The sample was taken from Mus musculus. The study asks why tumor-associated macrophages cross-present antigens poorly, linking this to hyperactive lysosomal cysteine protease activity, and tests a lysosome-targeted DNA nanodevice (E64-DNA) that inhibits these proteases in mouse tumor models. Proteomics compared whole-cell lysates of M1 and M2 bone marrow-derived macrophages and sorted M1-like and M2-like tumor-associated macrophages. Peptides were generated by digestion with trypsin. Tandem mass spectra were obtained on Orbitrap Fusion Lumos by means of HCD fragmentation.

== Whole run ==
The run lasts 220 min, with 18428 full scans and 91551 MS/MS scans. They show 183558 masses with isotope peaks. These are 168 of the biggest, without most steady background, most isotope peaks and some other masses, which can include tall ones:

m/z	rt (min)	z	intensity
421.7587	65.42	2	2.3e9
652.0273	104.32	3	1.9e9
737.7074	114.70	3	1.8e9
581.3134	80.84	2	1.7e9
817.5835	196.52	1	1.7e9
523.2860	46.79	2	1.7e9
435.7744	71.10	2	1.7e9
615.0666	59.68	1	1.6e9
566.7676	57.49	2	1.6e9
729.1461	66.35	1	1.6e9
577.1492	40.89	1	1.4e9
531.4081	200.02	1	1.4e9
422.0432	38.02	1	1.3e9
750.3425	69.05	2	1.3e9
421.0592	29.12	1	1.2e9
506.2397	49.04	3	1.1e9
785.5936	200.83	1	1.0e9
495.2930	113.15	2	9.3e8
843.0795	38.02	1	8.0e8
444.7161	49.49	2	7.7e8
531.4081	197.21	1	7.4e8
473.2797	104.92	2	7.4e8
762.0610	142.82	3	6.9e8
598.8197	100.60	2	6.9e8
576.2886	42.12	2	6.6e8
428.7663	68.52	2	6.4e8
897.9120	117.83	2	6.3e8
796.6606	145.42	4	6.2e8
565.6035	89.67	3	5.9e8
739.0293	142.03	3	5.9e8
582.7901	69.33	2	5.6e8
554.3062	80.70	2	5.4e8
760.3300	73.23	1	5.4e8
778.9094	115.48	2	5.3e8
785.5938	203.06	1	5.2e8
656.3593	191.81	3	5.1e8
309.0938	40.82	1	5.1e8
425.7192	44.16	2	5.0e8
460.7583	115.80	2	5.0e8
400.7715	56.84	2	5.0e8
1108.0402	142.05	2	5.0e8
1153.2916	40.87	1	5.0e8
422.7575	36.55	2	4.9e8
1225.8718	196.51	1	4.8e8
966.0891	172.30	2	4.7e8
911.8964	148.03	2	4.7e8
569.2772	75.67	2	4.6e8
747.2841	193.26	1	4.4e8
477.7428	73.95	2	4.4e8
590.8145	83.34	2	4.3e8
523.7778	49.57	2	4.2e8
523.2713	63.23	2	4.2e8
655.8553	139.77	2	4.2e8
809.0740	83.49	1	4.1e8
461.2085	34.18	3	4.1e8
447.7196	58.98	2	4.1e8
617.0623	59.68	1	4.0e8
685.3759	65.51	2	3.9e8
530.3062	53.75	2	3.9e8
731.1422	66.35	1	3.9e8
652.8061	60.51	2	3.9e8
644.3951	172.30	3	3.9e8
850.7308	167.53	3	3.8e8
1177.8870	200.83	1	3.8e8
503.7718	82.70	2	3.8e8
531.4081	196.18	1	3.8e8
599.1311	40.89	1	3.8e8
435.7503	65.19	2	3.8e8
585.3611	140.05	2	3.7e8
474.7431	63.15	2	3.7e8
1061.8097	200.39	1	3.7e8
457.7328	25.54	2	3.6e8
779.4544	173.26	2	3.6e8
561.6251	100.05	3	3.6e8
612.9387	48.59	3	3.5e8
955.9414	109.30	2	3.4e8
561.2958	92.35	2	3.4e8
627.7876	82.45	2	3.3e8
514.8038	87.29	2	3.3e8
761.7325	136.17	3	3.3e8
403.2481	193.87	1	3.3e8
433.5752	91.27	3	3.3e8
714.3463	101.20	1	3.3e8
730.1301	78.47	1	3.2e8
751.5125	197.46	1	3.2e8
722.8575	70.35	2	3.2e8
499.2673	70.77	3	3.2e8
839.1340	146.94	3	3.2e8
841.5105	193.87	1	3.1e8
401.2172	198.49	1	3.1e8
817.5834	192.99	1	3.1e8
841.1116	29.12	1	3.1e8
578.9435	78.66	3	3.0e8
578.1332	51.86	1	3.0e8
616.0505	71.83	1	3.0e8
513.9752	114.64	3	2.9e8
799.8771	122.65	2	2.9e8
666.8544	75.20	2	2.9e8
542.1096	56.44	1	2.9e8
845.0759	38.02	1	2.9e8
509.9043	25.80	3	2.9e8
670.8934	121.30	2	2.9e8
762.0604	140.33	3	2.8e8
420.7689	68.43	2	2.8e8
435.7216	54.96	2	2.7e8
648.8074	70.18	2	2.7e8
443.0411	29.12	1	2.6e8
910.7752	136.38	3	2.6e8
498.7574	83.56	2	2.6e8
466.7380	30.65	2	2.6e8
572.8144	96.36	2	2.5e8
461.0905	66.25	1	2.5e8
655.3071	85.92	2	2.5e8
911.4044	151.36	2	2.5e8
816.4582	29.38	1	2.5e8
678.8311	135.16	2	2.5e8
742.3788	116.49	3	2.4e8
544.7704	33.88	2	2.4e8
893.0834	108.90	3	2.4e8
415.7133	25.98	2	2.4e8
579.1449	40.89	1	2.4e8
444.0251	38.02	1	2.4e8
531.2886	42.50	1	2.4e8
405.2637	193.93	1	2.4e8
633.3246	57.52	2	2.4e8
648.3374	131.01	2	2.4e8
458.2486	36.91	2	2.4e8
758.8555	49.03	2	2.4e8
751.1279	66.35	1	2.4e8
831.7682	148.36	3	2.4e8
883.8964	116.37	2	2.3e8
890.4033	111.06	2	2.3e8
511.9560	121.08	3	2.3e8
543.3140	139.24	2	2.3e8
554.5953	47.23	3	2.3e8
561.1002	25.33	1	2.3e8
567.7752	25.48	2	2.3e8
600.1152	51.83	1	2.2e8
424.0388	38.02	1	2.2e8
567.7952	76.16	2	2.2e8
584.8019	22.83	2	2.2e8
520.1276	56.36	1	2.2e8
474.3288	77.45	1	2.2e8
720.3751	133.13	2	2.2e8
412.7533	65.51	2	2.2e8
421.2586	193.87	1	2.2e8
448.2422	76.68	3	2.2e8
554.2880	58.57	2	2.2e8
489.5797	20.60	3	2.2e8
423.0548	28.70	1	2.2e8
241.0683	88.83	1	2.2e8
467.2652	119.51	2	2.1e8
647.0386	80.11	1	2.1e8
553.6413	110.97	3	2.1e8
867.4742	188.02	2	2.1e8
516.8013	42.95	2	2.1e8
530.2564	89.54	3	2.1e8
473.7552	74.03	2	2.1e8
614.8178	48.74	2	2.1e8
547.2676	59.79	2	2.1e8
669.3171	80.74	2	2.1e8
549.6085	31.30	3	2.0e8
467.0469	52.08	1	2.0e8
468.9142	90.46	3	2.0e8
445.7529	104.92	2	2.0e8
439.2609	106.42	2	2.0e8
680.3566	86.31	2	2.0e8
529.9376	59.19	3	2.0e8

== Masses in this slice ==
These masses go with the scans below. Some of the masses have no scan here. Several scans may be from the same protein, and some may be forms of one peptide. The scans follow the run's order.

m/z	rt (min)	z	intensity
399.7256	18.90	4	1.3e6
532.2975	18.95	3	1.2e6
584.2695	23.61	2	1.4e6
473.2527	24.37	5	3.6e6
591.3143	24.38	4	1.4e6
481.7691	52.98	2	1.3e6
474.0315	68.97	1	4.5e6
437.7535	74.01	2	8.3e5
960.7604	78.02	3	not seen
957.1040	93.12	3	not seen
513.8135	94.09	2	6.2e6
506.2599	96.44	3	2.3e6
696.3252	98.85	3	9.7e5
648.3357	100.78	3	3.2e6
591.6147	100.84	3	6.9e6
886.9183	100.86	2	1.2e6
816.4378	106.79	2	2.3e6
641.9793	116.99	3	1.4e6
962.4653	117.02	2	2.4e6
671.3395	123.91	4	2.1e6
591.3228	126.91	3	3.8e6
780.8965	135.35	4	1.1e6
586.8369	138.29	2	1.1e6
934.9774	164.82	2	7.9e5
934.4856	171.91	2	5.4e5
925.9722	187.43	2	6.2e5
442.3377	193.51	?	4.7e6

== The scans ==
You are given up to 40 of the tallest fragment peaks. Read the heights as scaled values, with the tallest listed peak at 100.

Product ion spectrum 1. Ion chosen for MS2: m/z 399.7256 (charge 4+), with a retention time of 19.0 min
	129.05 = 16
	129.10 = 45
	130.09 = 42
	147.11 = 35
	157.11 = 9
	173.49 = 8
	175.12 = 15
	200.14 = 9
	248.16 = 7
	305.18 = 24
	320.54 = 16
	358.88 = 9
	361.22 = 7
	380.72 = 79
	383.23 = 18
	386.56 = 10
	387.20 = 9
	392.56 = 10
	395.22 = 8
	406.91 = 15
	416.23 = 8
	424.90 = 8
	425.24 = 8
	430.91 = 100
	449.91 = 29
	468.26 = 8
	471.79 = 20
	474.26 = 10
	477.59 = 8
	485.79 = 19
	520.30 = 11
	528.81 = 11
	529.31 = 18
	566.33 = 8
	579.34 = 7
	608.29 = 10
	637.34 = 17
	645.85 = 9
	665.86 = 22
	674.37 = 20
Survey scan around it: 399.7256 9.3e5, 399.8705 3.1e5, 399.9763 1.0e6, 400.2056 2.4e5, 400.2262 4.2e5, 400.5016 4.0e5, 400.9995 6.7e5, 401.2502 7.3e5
Putative IDs: {"RRPGRPGPLSTDGTK picked at isotope +1": "confident, 99%"}
From: Neutrophil cytosol factor 1 (Ncf1, Q09014)
Annotated peaks:
129.10  y1-18
130.09  y1-17
147.11  y1
157.11  b2^2
248.16  y2
305.18  y3
358.88  b10^3
380.72  b7-17^2
392.56  b11^3
395.22  p-17^4
430.91  b12^3
449.91  b13^3
485.79  b9-17^2
528.81  b10-18^2
529.31  b10-17^2
579.34  b11-18^2
608.29  y6
637.34  b12-17^2
645.85  b12^2
665.86  b13-17^2
674.37  b13^2

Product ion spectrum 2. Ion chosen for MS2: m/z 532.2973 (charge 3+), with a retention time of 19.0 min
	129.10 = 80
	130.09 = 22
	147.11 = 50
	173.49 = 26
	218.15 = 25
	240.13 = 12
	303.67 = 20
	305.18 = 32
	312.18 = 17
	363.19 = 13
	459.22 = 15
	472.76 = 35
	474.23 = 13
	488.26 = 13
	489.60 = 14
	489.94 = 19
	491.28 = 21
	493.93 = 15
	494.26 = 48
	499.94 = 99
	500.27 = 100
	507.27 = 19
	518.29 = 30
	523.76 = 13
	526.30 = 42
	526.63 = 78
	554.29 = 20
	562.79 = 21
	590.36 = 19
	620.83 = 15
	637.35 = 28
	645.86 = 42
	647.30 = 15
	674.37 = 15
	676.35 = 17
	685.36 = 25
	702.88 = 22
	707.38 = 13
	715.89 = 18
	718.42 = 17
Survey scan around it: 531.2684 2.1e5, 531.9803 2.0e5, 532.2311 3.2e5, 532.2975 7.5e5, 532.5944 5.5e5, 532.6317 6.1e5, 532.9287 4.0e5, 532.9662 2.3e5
Putative IDs: {"RRPGRPGPLSTDGTK": "possible, 60%"}
From: Neutrophil cytosol factor 1 (Ncf1, Q09014), if the peptide is right
Annotated peaks:
129.10  y1-18
130.09  y1-17
147.11  y1
305.18  y3
526.30  p-18^3
526.63  p-17^3
637.35  b12-17^2
645.86  b12^2
674.37  b13^2
715.89  b14-18^2

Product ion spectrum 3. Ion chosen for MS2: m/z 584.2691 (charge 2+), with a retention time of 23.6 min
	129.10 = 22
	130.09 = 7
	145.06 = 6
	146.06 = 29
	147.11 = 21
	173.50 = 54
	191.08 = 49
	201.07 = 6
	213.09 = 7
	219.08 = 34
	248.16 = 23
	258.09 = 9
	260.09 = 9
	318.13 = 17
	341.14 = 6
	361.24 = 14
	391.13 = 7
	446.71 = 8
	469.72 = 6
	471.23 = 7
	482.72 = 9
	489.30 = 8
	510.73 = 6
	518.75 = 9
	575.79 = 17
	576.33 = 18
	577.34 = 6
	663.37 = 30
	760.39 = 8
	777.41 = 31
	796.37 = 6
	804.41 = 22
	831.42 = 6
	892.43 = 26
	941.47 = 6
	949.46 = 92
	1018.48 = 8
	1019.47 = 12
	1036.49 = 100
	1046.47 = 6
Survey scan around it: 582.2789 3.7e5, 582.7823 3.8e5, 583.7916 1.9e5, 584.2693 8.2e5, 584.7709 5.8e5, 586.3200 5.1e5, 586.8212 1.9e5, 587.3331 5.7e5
Putative IDs: {"MSGDNSSQLTK": "confident, 99%"}
From: CAP-Gly domain-containing linker protein 1 (Clip1, Q922J3)
Annotated peaks:
129.10  y1-18
130.09  y1-17
145.06  internal SG
147.11  y1
191.08  a2
201.07  b2-18
219.08  b2
248.16  y2
258.09  b3-18
260.09  internal SGD
361.24  y3
391.13  b4
489.30  y4
518.75  y10^2
576.33  y5
663.37  y6
760.39  y7-17
777.41  y7
892.43  y8
949.46  y9
1018.48  y10-18
1019.47  y10-17
1036.49  y10

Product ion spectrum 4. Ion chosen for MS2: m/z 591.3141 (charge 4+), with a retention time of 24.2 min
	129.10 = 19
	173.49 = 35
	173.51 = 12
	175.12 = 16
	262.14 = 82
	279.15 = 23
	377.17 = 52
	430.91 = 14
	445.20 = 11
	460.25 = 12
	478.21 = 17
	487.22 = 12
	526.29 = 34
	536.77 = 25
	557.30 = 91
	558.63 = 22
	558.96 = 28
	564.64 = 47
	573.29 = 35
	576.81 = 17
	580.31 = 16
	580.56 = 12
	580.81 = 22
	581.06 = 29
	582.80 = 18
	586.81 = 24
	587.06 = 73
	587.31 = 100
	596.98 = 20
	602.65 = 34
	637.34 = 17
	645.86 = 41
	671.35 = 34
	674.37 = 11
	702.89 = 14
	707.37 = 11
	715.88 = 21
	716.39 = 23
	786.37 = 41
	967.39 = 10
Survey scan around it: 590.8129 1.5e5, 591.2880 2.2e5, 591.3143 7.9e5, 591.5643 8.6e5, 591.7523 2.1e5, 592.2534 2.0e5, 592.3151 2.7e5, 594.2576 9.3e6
Putative IDs: {"RRPGRPGPLSTDGTKDNPSTPR": "probable, 90%"}
From: Neutrophil cytosol factor 1 (Ncf1, Q09014)
Annotated peaks:
175.12  y1
279.15  y5^2
430.91  b12^3
460.25  y4
526.29  b15^3
536.77  y10^2
557.30  y5
564.64  b16^3
586.81  p-18^4
587.06  p-17^4
587.31  p-17^4 isotope
602.65  b17^3
637.34  b12-17^2
645.86  b12^2
671.35  y6
674.37  b13^2
715.88  b14-18^2
716.39  b14-17^2
786.37  y7

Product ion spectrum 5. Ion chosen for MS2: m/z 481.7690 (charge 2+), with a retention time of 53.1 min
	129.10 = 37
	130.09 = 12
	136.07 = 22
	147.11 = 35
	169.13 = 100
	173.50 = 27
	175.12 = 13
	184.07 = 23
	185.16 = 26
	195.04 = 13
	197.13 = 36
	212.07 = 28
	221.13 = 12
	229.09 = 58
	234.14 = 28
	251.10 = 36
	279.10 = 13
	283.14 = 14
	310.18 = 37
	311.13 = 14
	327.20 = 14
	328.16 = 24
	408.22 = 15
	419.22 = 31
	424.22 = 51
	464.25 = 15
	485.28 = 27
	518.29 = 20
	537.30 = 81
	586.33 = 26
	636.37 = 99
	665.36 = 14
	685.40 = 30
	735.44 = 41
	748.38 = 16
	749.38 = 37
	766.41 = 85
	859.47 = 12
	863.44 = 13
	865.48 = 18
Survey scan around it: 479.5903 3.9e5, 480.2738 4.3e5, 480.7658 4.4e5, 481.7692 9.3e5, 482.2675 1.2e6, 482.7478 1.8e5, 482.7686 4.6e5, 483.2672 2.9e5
Putative IDs: {"PVTFVSNAK": "confident, 99%"}
From: Beta-glucuronidase (Gusb, P12265)
Annotated peaks:
129.10  y1-18
130.09  y1-17
147.11  y1
169.13  a2
197.13  b2
419.22  y4
518.29  y5
665.36  y6
749.38  y7-17
766.41  y7
865.48  y8

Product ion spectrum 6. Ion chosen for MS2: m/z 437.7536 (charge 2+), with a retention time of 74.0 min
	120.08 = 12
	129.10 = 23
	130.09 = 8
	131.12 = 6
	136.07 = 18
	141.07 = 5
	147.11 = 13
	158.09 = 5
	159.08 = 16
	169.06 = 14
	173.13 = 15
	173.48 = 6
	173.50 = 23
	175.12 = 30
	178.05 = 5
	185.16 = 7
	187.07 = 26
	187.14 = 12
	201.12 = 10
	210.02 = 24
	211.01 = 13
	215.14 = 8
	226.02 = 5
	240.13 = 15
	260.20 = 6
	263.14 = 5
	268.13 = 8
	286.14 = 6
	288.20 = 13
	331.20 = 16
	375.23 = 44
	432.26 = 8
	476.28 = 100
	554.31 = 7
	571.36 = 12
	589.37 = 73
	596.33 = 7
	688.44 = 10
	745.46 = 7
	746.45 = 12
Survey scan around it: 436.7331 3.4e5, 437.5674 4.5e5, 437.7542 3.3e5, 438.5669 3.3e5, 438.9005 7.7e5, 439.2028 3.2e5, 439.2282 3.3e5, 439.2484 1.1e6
Putative IDs: {"EGVLTSLR": "confident, 99%"}
From: Membrane-spanning 4-domains subfamily A member 6C (Ms4a6c, Q99N08)
Annotated peaks:
158.09  y1-17
159.08  a2
169.06  b2-18
173.13  internal SL-28
175.12  y1
187.07  b2
187.14  internal LT-28
201.12  internal SL
215.14  internal LT
268.13  b3-18
286.14  b3
288.20  y2
375.23  y3
476.28  y4
571.36  y5-18
589.37  y5
688.44  y6
745.46  y7

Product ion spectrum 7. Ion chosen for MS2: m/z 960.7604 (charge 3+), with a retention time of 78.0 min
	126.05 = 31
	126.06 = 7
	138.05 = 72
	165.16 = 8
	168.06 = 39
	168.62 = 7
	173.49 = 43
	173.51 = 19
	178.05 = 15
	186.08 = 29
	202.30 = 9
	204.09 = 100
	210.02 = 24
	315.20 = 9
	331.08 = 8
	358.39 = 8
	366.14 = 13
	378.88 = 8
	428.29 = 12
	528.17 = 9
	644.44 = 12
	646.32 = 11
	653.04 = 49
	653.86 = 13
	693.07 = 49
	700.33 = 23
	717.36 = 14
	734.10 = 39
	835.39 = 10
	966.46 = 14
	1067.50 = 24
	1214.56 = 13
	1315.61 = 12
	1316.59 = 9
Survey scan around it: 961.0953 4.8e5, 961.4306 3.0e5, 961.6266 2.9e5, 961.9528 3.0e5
Putative IDs: not identified

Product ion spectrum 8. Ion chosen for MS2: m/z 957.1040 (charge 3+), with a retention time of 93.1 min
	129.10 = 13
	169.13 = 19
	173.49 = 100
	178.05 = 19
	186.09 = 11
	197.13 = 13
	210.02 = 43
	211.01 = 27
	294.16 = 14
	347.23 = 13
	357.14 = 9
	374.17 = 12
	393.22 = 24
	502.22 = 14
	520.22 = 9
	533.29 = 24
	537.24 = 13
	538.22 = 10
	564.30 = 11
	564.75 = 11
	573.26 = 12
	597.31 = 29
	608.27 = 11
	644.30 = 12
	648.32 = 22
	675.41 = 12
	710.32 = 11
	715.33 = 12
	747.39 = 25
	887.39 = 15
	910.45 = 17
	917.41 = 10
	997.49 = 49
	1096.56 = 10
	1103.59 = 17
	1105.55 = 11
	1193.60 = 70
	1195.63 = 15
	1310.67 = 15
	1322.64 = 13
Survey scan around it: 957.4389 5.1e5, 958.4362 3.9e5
Putative IDs: {"STGQQAAADGSTASNAEEPVSYVDGESLK": "confident, 99%"}
From: MORC family CW-type zinc finger protein 3 (Morc3, F7BJB9)
Annotated peaks:
129.10  y1-18
169.13  internal PV-28
186.09  internal GQ
197.13  internal PV
347.23  y3
357.14  b4-17
374.17  b4
502.22  b5
533.29  y5
573.26  b6
597.31  y11^2
644.30  b7
648.32  y6
715.33  b8
747.39  y7
887.39  b10
910.45  y8
997.49  y9
1096.56  y10
1193.60  y11
1322.64  y12

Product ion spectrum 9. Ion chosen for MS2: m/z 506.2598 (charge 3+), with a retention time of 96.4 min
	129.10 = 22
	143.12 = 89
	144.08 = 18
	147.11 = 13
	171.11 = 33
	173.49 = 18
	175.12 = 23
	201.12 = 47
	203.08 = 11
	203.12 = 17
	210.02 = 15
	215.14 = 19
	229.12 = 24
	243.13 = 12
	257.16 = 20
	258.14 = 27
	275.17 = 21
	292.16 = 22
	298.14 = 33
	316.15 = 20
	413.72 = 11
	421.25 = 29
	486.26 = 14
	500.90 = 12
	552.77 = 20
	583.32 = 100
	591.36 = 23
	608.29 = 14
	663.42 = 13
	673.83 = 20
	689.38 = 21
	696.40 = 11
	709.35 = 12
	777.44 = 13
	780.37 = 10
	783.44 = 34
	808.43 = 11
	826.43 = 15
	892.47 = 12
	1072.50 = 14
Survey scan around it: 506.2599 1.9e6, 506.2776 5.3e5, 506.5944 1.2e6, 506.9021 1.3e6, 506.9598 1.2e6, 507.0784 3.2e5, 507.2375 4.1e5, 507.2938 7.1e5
Putative IDs: {"AVLEN(+0.98)YHSVLDQK": "probable, 95%"}
From: Beta-glucuronidase (Gusb, P12265)
Annotated peaks:
129.10  y1-18
143.12  a2
147.11  y1
171.11  b2
257.16  y2-18
258.14  y2-17
275.17  y2
413.72  y7^2
486.26  y4-17
552.77  y9^2
608.29  y10-18^2
673.83  y11^2
689.38  y6
808.43  y7-18
826.43  y7

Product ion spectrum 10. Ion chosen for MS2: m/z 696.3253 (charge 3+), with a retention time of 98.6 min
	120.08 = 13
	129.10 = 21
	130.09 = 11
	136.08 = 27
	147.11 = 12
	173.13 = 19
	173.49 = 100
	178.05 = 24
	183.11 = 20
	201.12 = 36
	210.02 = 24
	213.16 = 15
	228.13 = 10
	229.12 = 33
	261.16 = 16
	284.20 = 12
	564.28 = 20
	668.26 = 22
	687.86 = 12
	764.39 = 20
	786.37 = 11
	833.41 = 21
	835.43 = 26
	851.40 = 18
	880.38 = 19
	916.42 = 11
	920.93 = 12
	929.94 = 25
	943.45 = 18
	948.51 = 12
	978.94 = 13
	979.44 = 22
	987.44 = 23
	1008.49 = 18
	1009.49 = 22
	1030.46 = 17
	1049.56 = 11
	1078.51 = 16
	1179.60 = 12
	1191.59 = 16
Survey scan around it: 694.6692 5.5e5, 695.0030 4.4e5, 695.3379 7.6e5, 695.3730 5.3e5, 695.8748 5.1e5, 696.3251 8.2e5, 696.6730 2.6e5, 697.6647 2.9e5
Putative IDs: {"LDSAEDQHLVEMEDTLNK": "probable, 90%"}
From: CAP-Gly domain-containing linker protein 1 (Clip1, Q922J3)
Annotated peaks:
129.10  y1-18
130.09  y1-17
147.11  y1
201.12  a2
229.12  b2
261.16  y2
786.37  y13^2
920.93  y16-18^2
929.94  y16^2
978.94  y17-17^2
979.44  y8
987.44  y17^2
1078.51  y9
1191.59  y10

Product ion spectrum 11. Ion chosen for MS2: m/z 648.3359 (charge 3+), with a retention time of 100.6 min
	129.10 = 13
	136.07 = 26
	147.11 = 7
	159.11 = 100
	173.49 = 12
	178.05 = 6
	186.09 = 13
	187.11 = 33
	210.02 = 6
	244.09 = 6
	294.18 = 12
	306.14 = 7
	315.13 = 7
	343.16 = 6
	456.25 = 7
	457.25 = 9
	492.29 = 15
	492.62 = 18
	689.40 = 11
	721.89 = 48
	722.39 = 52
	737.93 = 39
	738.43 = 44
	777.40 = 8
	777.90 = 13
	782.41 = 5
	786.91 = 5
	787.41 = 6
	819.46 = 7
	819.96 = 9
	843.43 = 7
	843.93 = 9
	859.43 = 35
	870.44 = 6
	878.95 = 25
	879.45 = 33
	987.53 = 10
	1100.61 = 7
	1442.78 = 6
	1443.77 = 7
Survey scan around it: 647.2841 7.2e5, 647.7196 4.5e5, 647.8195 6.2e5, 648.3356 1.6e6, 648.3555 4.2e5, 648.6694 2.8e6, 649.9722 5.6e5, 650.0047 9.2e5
Putative IDs: {"SVANEPSSALKPAAYYFK": "confident, 99%"}
From: Beta-glucuronidase (Gusb, P12265)
Annotated peaks:
129.10  y1-18
136.07  Y immonium
147.11  y1
159.11  a2
186.09  internal AN
187.11  b2
244.09  internal NE
294.18  y2
306.14  internal AAY
315.13  internal ANE
343.16  internal PSSA
456.25  internal PSSAL
457.25  y3
721.89  y13^2
722.39  y13^2 isotope
777.40  y14-18^2
777.90  y14-17^2
843.43  y15^2
843.93  y15^2 isotope
859.43  y7
870.44  y16-17^2
878.95  y16^2
879.45  y16^2 isotope
987.53  y8
1100.61  y9
1442.78  y13

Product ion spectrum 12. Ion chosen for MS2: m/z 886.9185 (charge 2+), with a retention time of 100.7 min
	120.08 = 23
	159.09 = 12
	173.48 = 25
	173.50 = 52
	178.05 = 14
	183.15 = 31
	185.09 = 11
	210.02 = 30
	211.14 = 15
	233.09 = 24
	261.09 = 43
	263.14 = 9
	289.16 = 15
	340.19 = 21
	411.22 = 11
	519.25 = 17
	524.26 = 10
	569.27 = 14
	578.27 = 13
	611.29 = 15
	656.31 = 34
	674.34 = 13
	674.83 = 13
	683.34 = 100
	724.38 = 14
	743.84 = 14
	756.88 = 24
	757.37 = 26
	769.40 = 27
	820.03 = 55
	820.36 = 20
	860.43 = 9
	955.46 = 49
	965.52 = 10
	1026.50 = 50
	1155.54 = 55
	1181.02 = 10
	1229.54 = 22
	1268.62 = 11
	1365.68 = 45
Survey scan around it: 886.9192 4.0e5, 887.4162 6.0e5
Putative IDs: {"EMFPIEAGEIHTENR": "confident, 99%"}
From: Neutrophil cytosol factor 1 (Ncf1, Q09014)
Annotated peaks:
120.08  F immonium
183.15  internal PI-28
211.14  internal PI
233.09  a2
261.09  b2
289.16  y2
340.19  internal PIE
411.22  internal PIEA
519.25  y4
569.27  y10-18^2
578.27  y10^2
656.31  y5
674.34  y12-18^2
674.83  y12-17^2
683.34  y12^2
756.88  y13^2
757.37  y13^2 isotope
769.40  y6
955.46  y8
1026.50  y9
1155.54  y10
1268.62  y11
1365.68  y12

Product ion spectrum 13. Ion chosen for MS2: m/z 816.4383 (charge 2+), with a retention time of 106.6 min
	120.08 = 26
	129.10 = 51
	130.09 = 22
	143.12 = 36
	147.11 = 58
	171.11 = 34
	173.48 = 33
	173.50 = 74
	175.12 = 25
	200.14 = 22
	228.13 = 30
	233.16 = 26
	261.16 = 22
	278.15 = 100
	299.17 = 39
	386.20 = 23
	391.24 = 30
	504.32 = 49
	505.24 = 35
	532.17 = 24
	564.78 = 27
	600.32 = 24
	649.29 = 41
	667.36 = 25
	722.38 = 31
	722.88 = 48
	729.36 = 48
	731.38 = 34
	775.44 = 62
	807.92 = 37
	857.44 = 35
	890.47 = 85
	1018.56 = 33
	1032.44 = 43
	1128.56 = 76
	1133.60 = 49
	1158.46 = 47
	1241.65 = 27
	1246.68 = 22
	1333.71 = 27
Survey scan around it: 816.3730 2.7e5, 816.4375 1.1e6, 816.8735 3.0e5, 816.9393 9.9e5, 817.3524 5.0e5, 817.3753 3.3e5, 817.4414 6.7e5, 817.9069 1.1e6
Putative IDs: {"AKEKLENDIAEIMK": "possible, 60%"}
From: CAP-Gly domain-containing linker protein 1 (Clip1, Q922J3), if the peptide is right
Annotated peaks:
129.10  y1-18
130.09  y1-17
147.11  y1
200.14  b2
278.15  y2
391.24  y3
807.92  p-17^2
1241.65  b11

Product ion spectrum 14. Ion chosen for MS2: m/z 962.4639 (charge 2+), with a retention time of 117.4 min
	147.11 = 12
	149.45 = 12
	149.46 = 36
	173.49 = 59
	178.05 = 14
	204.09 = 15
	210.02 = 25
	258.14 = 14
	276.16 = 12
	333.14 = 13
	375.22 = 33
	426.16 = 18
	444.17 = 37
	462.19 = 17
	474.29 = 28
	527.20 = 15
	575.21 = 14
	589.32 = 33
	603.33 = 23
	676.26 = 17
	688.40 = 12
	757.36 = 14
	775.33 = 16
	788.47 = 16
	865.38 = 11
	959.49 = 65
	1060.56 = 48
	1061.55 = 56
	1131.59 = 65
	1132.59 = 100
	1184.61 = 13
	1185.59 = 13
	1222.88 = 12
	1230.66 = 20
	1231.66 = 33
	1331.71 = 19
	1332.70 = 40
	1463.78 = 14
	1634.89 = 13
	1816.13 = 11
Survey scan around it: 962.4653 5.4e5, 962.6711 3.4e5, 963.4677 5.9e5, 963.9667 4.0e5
Putative IDs: {"SSGTEMTVATGDVVDVVEK": "confident, 99%"}
From: Neutrophil cytosol factor 1 (Ncf1, Q09014)
Annotated peaks:
147.11  y1
258.14  y2-18
276.16  y2
333.14  b4
375.22  y3
444.17  b5-18
462.19  b5
474.29  y4
575.21  b6-18
589.32  y5
676.26  b7-18
688.40  y6
775.33  b8-18
1060.56  y10
1061.55  y10 isotope
1131.59  y11
1230.66  y12
1331.71  y13

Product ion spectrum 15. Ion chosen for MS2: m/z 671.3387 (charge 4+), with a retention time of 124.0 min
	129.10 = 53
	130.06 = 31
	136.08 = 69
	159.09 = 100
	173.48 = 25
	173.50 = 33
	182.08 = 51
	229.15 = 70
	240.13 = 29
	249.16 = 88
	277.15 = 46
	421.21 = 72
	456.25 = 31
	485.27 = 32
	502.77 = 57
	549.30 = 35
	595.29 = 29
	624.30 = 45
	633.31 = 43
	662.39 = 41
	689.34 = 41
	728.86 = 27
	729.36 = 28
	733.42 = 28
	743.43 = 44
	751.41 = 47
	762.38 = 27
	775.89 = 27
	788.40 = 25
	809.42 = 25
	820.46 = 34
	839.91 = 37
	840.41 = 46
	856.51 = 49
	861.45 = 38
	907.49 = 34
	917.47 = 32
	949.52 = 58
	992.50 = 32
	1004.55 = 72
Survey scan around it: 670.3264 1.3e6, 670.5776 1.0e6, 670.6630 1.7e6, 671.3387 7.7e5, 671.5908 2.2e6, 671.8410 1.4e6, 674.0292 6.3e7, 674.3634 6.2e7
Putative IDs: {"DKNHPAVVMWSVANEPSSALKPAAY": "confident, 99%"}
From: Beta-glucuronidase (Gusb, P12265)
Annotated peaks:
136.08  Y immonium
159.09  W immonium
182.08  y1
240.13  internal PAA
421.21  y4
456.25  internal PSSAL
502.77  y10^2
549.30  y5
624.30  b11-18^2
633.31  b11^2
662.39  y6
733.42  y7
762.38  b7
820.46  y8
839.91  b15^2
840.41  b15^2 isotope
861.45  b8
907.49  y9
992.50  b9
1004.55  y10

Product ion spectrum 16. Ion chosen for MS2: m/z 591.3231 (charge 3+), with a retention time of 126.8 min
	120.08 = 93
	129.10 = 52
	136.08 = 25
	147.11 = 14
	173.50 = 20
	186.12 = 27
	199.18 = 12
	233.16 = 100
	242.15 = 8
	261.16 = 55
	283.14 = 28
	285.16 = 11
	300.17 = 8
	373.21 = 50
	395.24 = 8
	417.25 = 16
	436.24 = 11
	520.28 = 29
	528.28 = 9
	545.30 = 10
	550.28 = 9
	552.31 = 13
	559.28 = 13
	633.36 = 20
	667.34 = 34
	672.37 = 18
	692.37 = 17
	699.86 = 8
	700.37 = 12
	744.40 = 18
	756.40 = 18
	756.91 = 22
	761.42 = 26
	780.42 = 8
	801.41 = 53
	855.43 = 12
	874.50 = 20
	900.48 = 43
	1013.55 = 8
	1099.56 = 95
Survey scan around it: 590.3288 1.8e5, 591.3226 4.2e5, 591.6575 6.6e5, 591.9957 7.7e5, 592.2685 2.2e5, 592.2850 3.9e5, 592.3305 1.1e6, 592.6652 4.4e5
Putative IDs: {"FLINGKPFYFQGVNK": "confident, 99%"}
From: Beta-glucuronidase (Gusb, P12265)
Annotated peaks:
120.08  F immonium
129.10  y1-18
136.08  Y immonium
147.11  y1
186.12  internal GK
233.16  a2
261.16  b2
285.16  internal ING
300.17  internal NGK
417.25  y4
528.28  b5-17
545.30  b5
550.28  y9^2
692.37  y6
699.86  y12^2
700.37  y12^2 isotope
756.40  b13^2
756.91  b13^2 isotope
855.43  y7
1099.56  y9
Another precursor seems to contribute: KSQASGIEVIQLFPEK/3 at m/z 592.00, with y3 373.21, y4 520.28, b6 559.28, y5 633.36, b7 672.37, y6 761.42, b8 801.41, y7 874.50, b9 900.48

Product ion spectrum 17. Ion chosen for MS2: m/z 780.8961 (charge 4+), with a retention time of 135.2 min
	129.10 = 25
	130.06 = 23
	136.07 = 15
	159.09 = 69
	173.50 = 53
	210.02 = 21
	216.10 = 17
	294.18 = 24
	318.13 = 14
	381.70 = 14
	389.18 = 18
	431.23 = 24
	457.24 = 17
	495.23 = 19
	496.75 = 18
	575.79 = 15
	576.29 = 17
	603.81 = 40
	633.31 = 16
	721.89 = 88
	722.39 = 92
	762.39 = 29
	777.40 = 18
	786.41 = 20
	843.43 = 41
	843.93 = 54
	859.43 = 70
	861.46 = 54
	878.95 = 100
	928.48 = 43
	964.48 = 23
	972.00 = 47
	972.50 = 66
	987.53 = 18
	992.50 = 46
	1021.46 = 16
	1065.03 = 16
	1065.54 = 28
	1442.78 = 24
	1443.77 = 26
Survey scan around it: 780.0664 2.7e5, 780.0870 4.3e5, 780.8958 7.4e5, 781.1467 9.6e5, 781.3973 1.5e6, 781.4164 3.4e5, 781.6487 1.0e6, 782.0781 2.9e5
Compared with scan 15, the neutral mass is about 438.23 Da heavier. Shared peaks include that scan's b7, b8, b9 and b11^2. Moved by the same mass, divided by the ion's charge: that scan's y4 to 859.43 (y7 here), y5 to 987.53 (y8 here), y10 to 1442.78 (y13 here), y10^2 to 721.89 (y13^2 here).
Putative IDs: {"DKNHPAVVMWSVANEPSSALKPAAYYFK": "confident, 98%"}
From: Beta-glucuronidase (Gusb, P12265)
Annotated peaks:
129.10  y1-18
136.07  Y immonium
159.09  W immonium
294.18  y2
318.13  internal MW
381.70  b7^2
431.23  b8^2
457.24  y3
495.23  b4
496.75  b9^2
633.31  b11^2
721.89  y13^2
722.39  y13^2 isotope
762.39  b7
777.40  y14-18^2
786.41  y14^2
843.43  y15^2
843.93  y15^2 isotope
859.43  y7
861.46  b8
878.95  y16^2
928.48  y17^2
972.00  y18^2
972.50  y18^2 isotope
987.53  y8
992.50  b9
1065.03  y19^2
1442.78  y13
1443.77  y13 isotope

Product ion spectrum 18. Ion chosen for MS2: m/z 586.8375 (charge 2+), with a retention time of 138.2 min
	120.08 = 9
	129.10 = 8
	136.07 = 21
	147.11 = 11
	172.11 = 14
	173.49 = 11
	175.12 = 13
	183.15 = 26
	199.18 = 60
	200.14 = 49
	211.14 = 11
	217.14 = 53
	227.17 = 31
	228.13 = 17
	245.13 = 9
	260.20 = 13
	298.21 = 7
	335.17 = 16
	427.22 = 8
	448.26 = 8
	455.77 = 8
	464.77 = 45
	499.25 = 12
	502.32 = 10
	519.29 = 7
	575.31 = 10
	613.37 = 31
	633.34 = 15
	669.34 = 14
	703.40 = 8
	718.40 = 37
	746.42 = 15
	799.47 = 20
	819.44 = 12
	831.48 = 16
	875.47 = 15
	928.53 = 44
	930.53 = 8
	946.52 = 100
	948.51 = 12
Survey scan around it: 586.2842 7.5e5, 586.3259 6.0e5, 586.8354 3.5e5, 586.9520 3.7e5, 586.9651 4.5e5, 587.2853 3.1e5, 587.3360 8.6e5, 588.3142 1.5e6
Putative IDs: {"LLAELNAIMGK": "confident, 99%"}
From: MORC family CW-type zinc finger protein 3 (Morc3, F7BJB9)
Annotated peaks:
129.10  y1-18
147.11  y1
199.18  a2
227.17  b2
298.21  b3
335.17  y3
448.26  y4
519.29  y5
633.34  y6
746.42  y7
875.47  y8

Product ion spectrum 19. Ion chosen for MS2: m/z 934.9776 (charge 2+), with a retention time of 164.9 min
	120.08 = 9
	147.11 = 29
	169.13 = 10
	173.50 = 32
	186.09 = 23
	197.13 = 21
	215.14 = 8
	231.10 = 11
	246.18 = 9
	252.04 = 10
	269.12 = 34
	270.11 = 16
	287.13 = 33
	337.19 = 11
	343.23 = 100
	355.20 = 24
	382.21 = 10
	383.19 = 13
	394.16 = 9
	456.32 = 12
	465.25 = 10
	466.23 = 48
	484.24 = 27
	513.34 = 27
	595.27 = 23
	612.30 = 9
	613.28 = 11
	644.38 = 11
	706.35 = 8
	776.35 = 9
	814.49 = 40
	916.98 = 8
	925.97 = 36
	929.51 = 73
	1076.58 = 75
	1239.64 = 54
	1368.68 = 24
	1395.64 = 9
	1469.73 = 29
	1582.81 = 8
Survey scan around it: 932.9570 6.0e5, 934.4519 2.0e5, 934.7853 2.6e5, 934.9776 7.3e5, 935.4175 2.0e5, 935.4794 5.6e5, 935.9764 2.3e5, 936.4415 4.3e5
Putative IDs: {"QGTLTEYFN(+0.98)GLMGLPVK": "confident, 99%"}
From: Neutrophil cytosol factor 1 (Ncf1, Q09014)
Annotated peaks:
120.08  F immonium
147.11  y1
169.13  internal PV-28
186.09  b2
197.13  internal PV
215.14  internal TL
231.10  internal TE
246.18  y2
269.12  b3-18
270.11  b3-17
287.13  b3
343.23  y3
382.21  b4-18
383.19  b4-17
394.16  internal TEY
456.32  y4
484.24  b5-17
513.34  y5
612.30  b6-18
613.28  b6-17
644.38  y6
776.35  b7-17
814.49  y8
925.97  p-18^2
929.51  y9
1076.58  y10
1239.64  y11
1368.68  y12
1395.64  b13-18
1469.73  y13
1582.81  y14

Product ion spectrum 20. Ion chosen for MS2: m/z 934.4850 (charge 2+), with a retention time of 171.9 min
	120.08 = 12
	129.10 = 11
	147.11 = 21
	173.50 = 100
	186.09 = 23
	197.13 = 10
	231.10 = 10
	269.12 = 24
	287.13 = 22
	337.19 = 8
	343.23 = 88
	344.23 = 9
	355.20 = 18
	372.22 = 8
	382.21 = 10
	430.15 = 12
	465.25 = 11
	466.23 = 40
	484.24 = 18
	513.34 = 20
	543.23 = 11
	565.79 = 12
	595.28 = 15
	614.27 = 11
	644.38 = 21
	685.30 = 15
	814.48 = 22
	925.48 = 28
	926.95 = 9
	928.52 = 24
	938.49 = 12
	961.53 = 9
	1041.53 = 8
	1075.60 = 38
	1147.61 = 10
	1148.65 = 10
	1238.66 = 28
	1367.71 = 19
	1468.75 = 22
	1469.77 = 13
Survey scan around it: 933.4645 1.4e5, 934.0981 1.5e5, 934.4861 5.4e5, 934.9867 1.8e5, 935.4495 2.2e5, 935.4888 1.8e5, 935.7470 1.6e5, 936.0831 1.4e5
Relative to scan 19, this peptide measures about 0.99 Da lighter. Recurring here: scan 19's b2, b3, y1, y3, y5, y6 and y8. Moved by the same mass: that scan's y9 to 928.52, y10 to 1075.60, y11 to 1238.66, y12 to 1367.71, y13 to 1468.75.
Putative IDs: {"QGTLTEYFNGLMGLPVK": "confident, 99%"}
From: Neutrophil cytosol factor 1 (Ncf1, Q09014)
Annotated peaks:
120.08  F immonium
129.10  y1-18
147.11  y1
186.09  b2
197.13  internal PV
231.10  internal TE
269.12  b3-18
287.13  b3
343.23  y3
382.21  b4-18
484.24  b5-17
513.34  y5
644.38  y6
814.48  y8
925.48  p-18^2
928.52  y9
1075.60  y10
1238.66  y11
1367.71  y12
1468.75  y13

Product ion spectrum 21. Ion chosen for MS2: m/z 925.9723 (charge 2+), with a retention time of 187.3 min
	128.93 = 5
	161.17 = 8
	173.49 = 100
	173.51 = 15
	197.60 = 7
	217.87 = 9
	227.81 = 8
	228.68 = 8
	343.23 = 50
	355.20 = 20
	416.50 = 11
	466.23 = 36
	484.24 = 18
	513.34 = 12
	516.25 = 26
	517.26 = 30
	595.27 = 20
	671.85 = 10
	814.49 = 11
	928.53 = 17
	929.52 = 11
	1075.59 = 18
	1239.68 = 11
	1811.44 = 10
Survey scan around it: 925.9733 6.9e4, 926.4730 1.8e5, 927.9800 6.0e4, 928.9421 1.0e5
Compared with scan 20, the neutral mass is about 17.03 Da lighter. Shared peaks include that scan's y3, y5, y8, y9 and y10.
Putative IDs: {"(-17.03)-QGTLTEYFNGLMGLPVK": "probable, 90%"}
From: Neutrophil cytosol factor 1 (Ncf1, Q09014)
Annotated peaks:
343.23  y3
466.23  b5-18
484.24  b5
513.34  y5
595.27  b6-18
814.49  y8
928.53  y9
1075.59  y10

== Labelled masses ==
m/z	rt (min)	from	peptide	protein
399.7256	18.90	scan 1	RRPGRPGPLSTDGTK picked at isotope +1	Ncf1
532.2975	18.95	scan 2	RRPGRPGPLSTDGTK (uncertain)	Ncf1, if the peptide is right
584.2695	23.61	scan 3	MSGDNSSQLTK	Clip1
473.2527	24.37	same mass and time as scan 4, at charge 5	RRPGRPGPLSTDGTKDNPSTPR	Ncf1
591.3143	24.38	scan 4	RRPGRPGPLSTDGTKDNPSTPR	Ncf1
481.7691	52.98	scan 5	PVTFVSNAK	Gusb
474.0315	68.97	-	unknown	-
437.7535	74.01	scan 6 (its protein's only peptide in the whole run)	EGVLTSLR	Ms4a6c (rests on one peptide)
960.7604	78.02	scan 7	unknown	-
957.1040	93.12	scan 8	STGQQAAADGSTASNAEEPVSYVDGESLK	Morc3
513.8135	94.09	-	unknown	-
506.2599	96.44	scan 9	AVLEN(+0.98)YHSVLDQK	Gusb
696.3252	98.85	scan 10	LDSAEDQHLVEMEDTLNK	Clip1
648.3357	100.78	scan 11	SVANEPSSALKPAAYYFK	Gusb
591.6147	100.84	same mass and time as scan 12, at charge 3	EMFPIEAGEIHTENR	Ncf1
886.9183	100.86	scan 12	EMFPIEAGEIHTENR	Ncf1
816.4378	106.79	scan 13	AKEKLENDIAEIMK (uncertain)	Clip1, if the peptide is right
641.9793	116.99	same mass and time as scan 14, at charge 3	SSGTEMTVATGDVVDVVEK	Ncf1
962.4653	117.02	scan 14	SSGTEMTVATGDVVDVVEK	Ncf1
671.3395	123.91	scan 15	DKNHPAVVMWSVANEPSSALKPAAY	Gusb
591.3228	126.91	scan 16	FLINGKPFYFQGVNK	Gusb
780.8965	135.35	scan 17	DKNHPAVVMWSVANEPSSALKPAAYYFK	Gusb
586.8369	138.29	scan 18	LLAELNAIMGK	Morc3
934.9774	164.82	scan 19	QGTLTEYFN(+0.98)GLMGLPVK	Ncf1
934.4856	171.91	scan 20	QGTLTEYFNGLMGLPVK	Ncf1
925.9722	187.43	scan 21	(-17.03)-QGTLTEYFNGLMGLPVK	Ncf1
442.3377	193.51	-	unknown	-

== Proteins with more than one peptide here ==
- Scans 1, 4, 12, 14, 19, 20 and 21: 5 peptides of Neutrophil cytosol factor 1 (Ncf1, Q09014). These scans cover residues 56-70, 91-107, 170-188 and 337-358 of its 390 residues. Scan 2 may belong here too.
- Scans 3 and 10: 2 peptides of CAP-Gly domain-containing linker protein 1 (Clip1, Q922J3). These scans cover residues 670-687 and 889-899 of its 1391 residues. Scan 13 may belong here too.
- Scans 5, 9, 11, 15, 16 and 17: 6 peptides of Beta-glucuronidase (Gusb, P12265). These scans cover residues 332-346, 433-460, 474-482 and 560-572 of its 648 residues.
- Scans 8 and 18: 2 peptides of MORC family CW-type zinc finger protein 3 (Morc3, F7BJB9). These scans cover residues 181-191 and 866-894 of its 942 residues.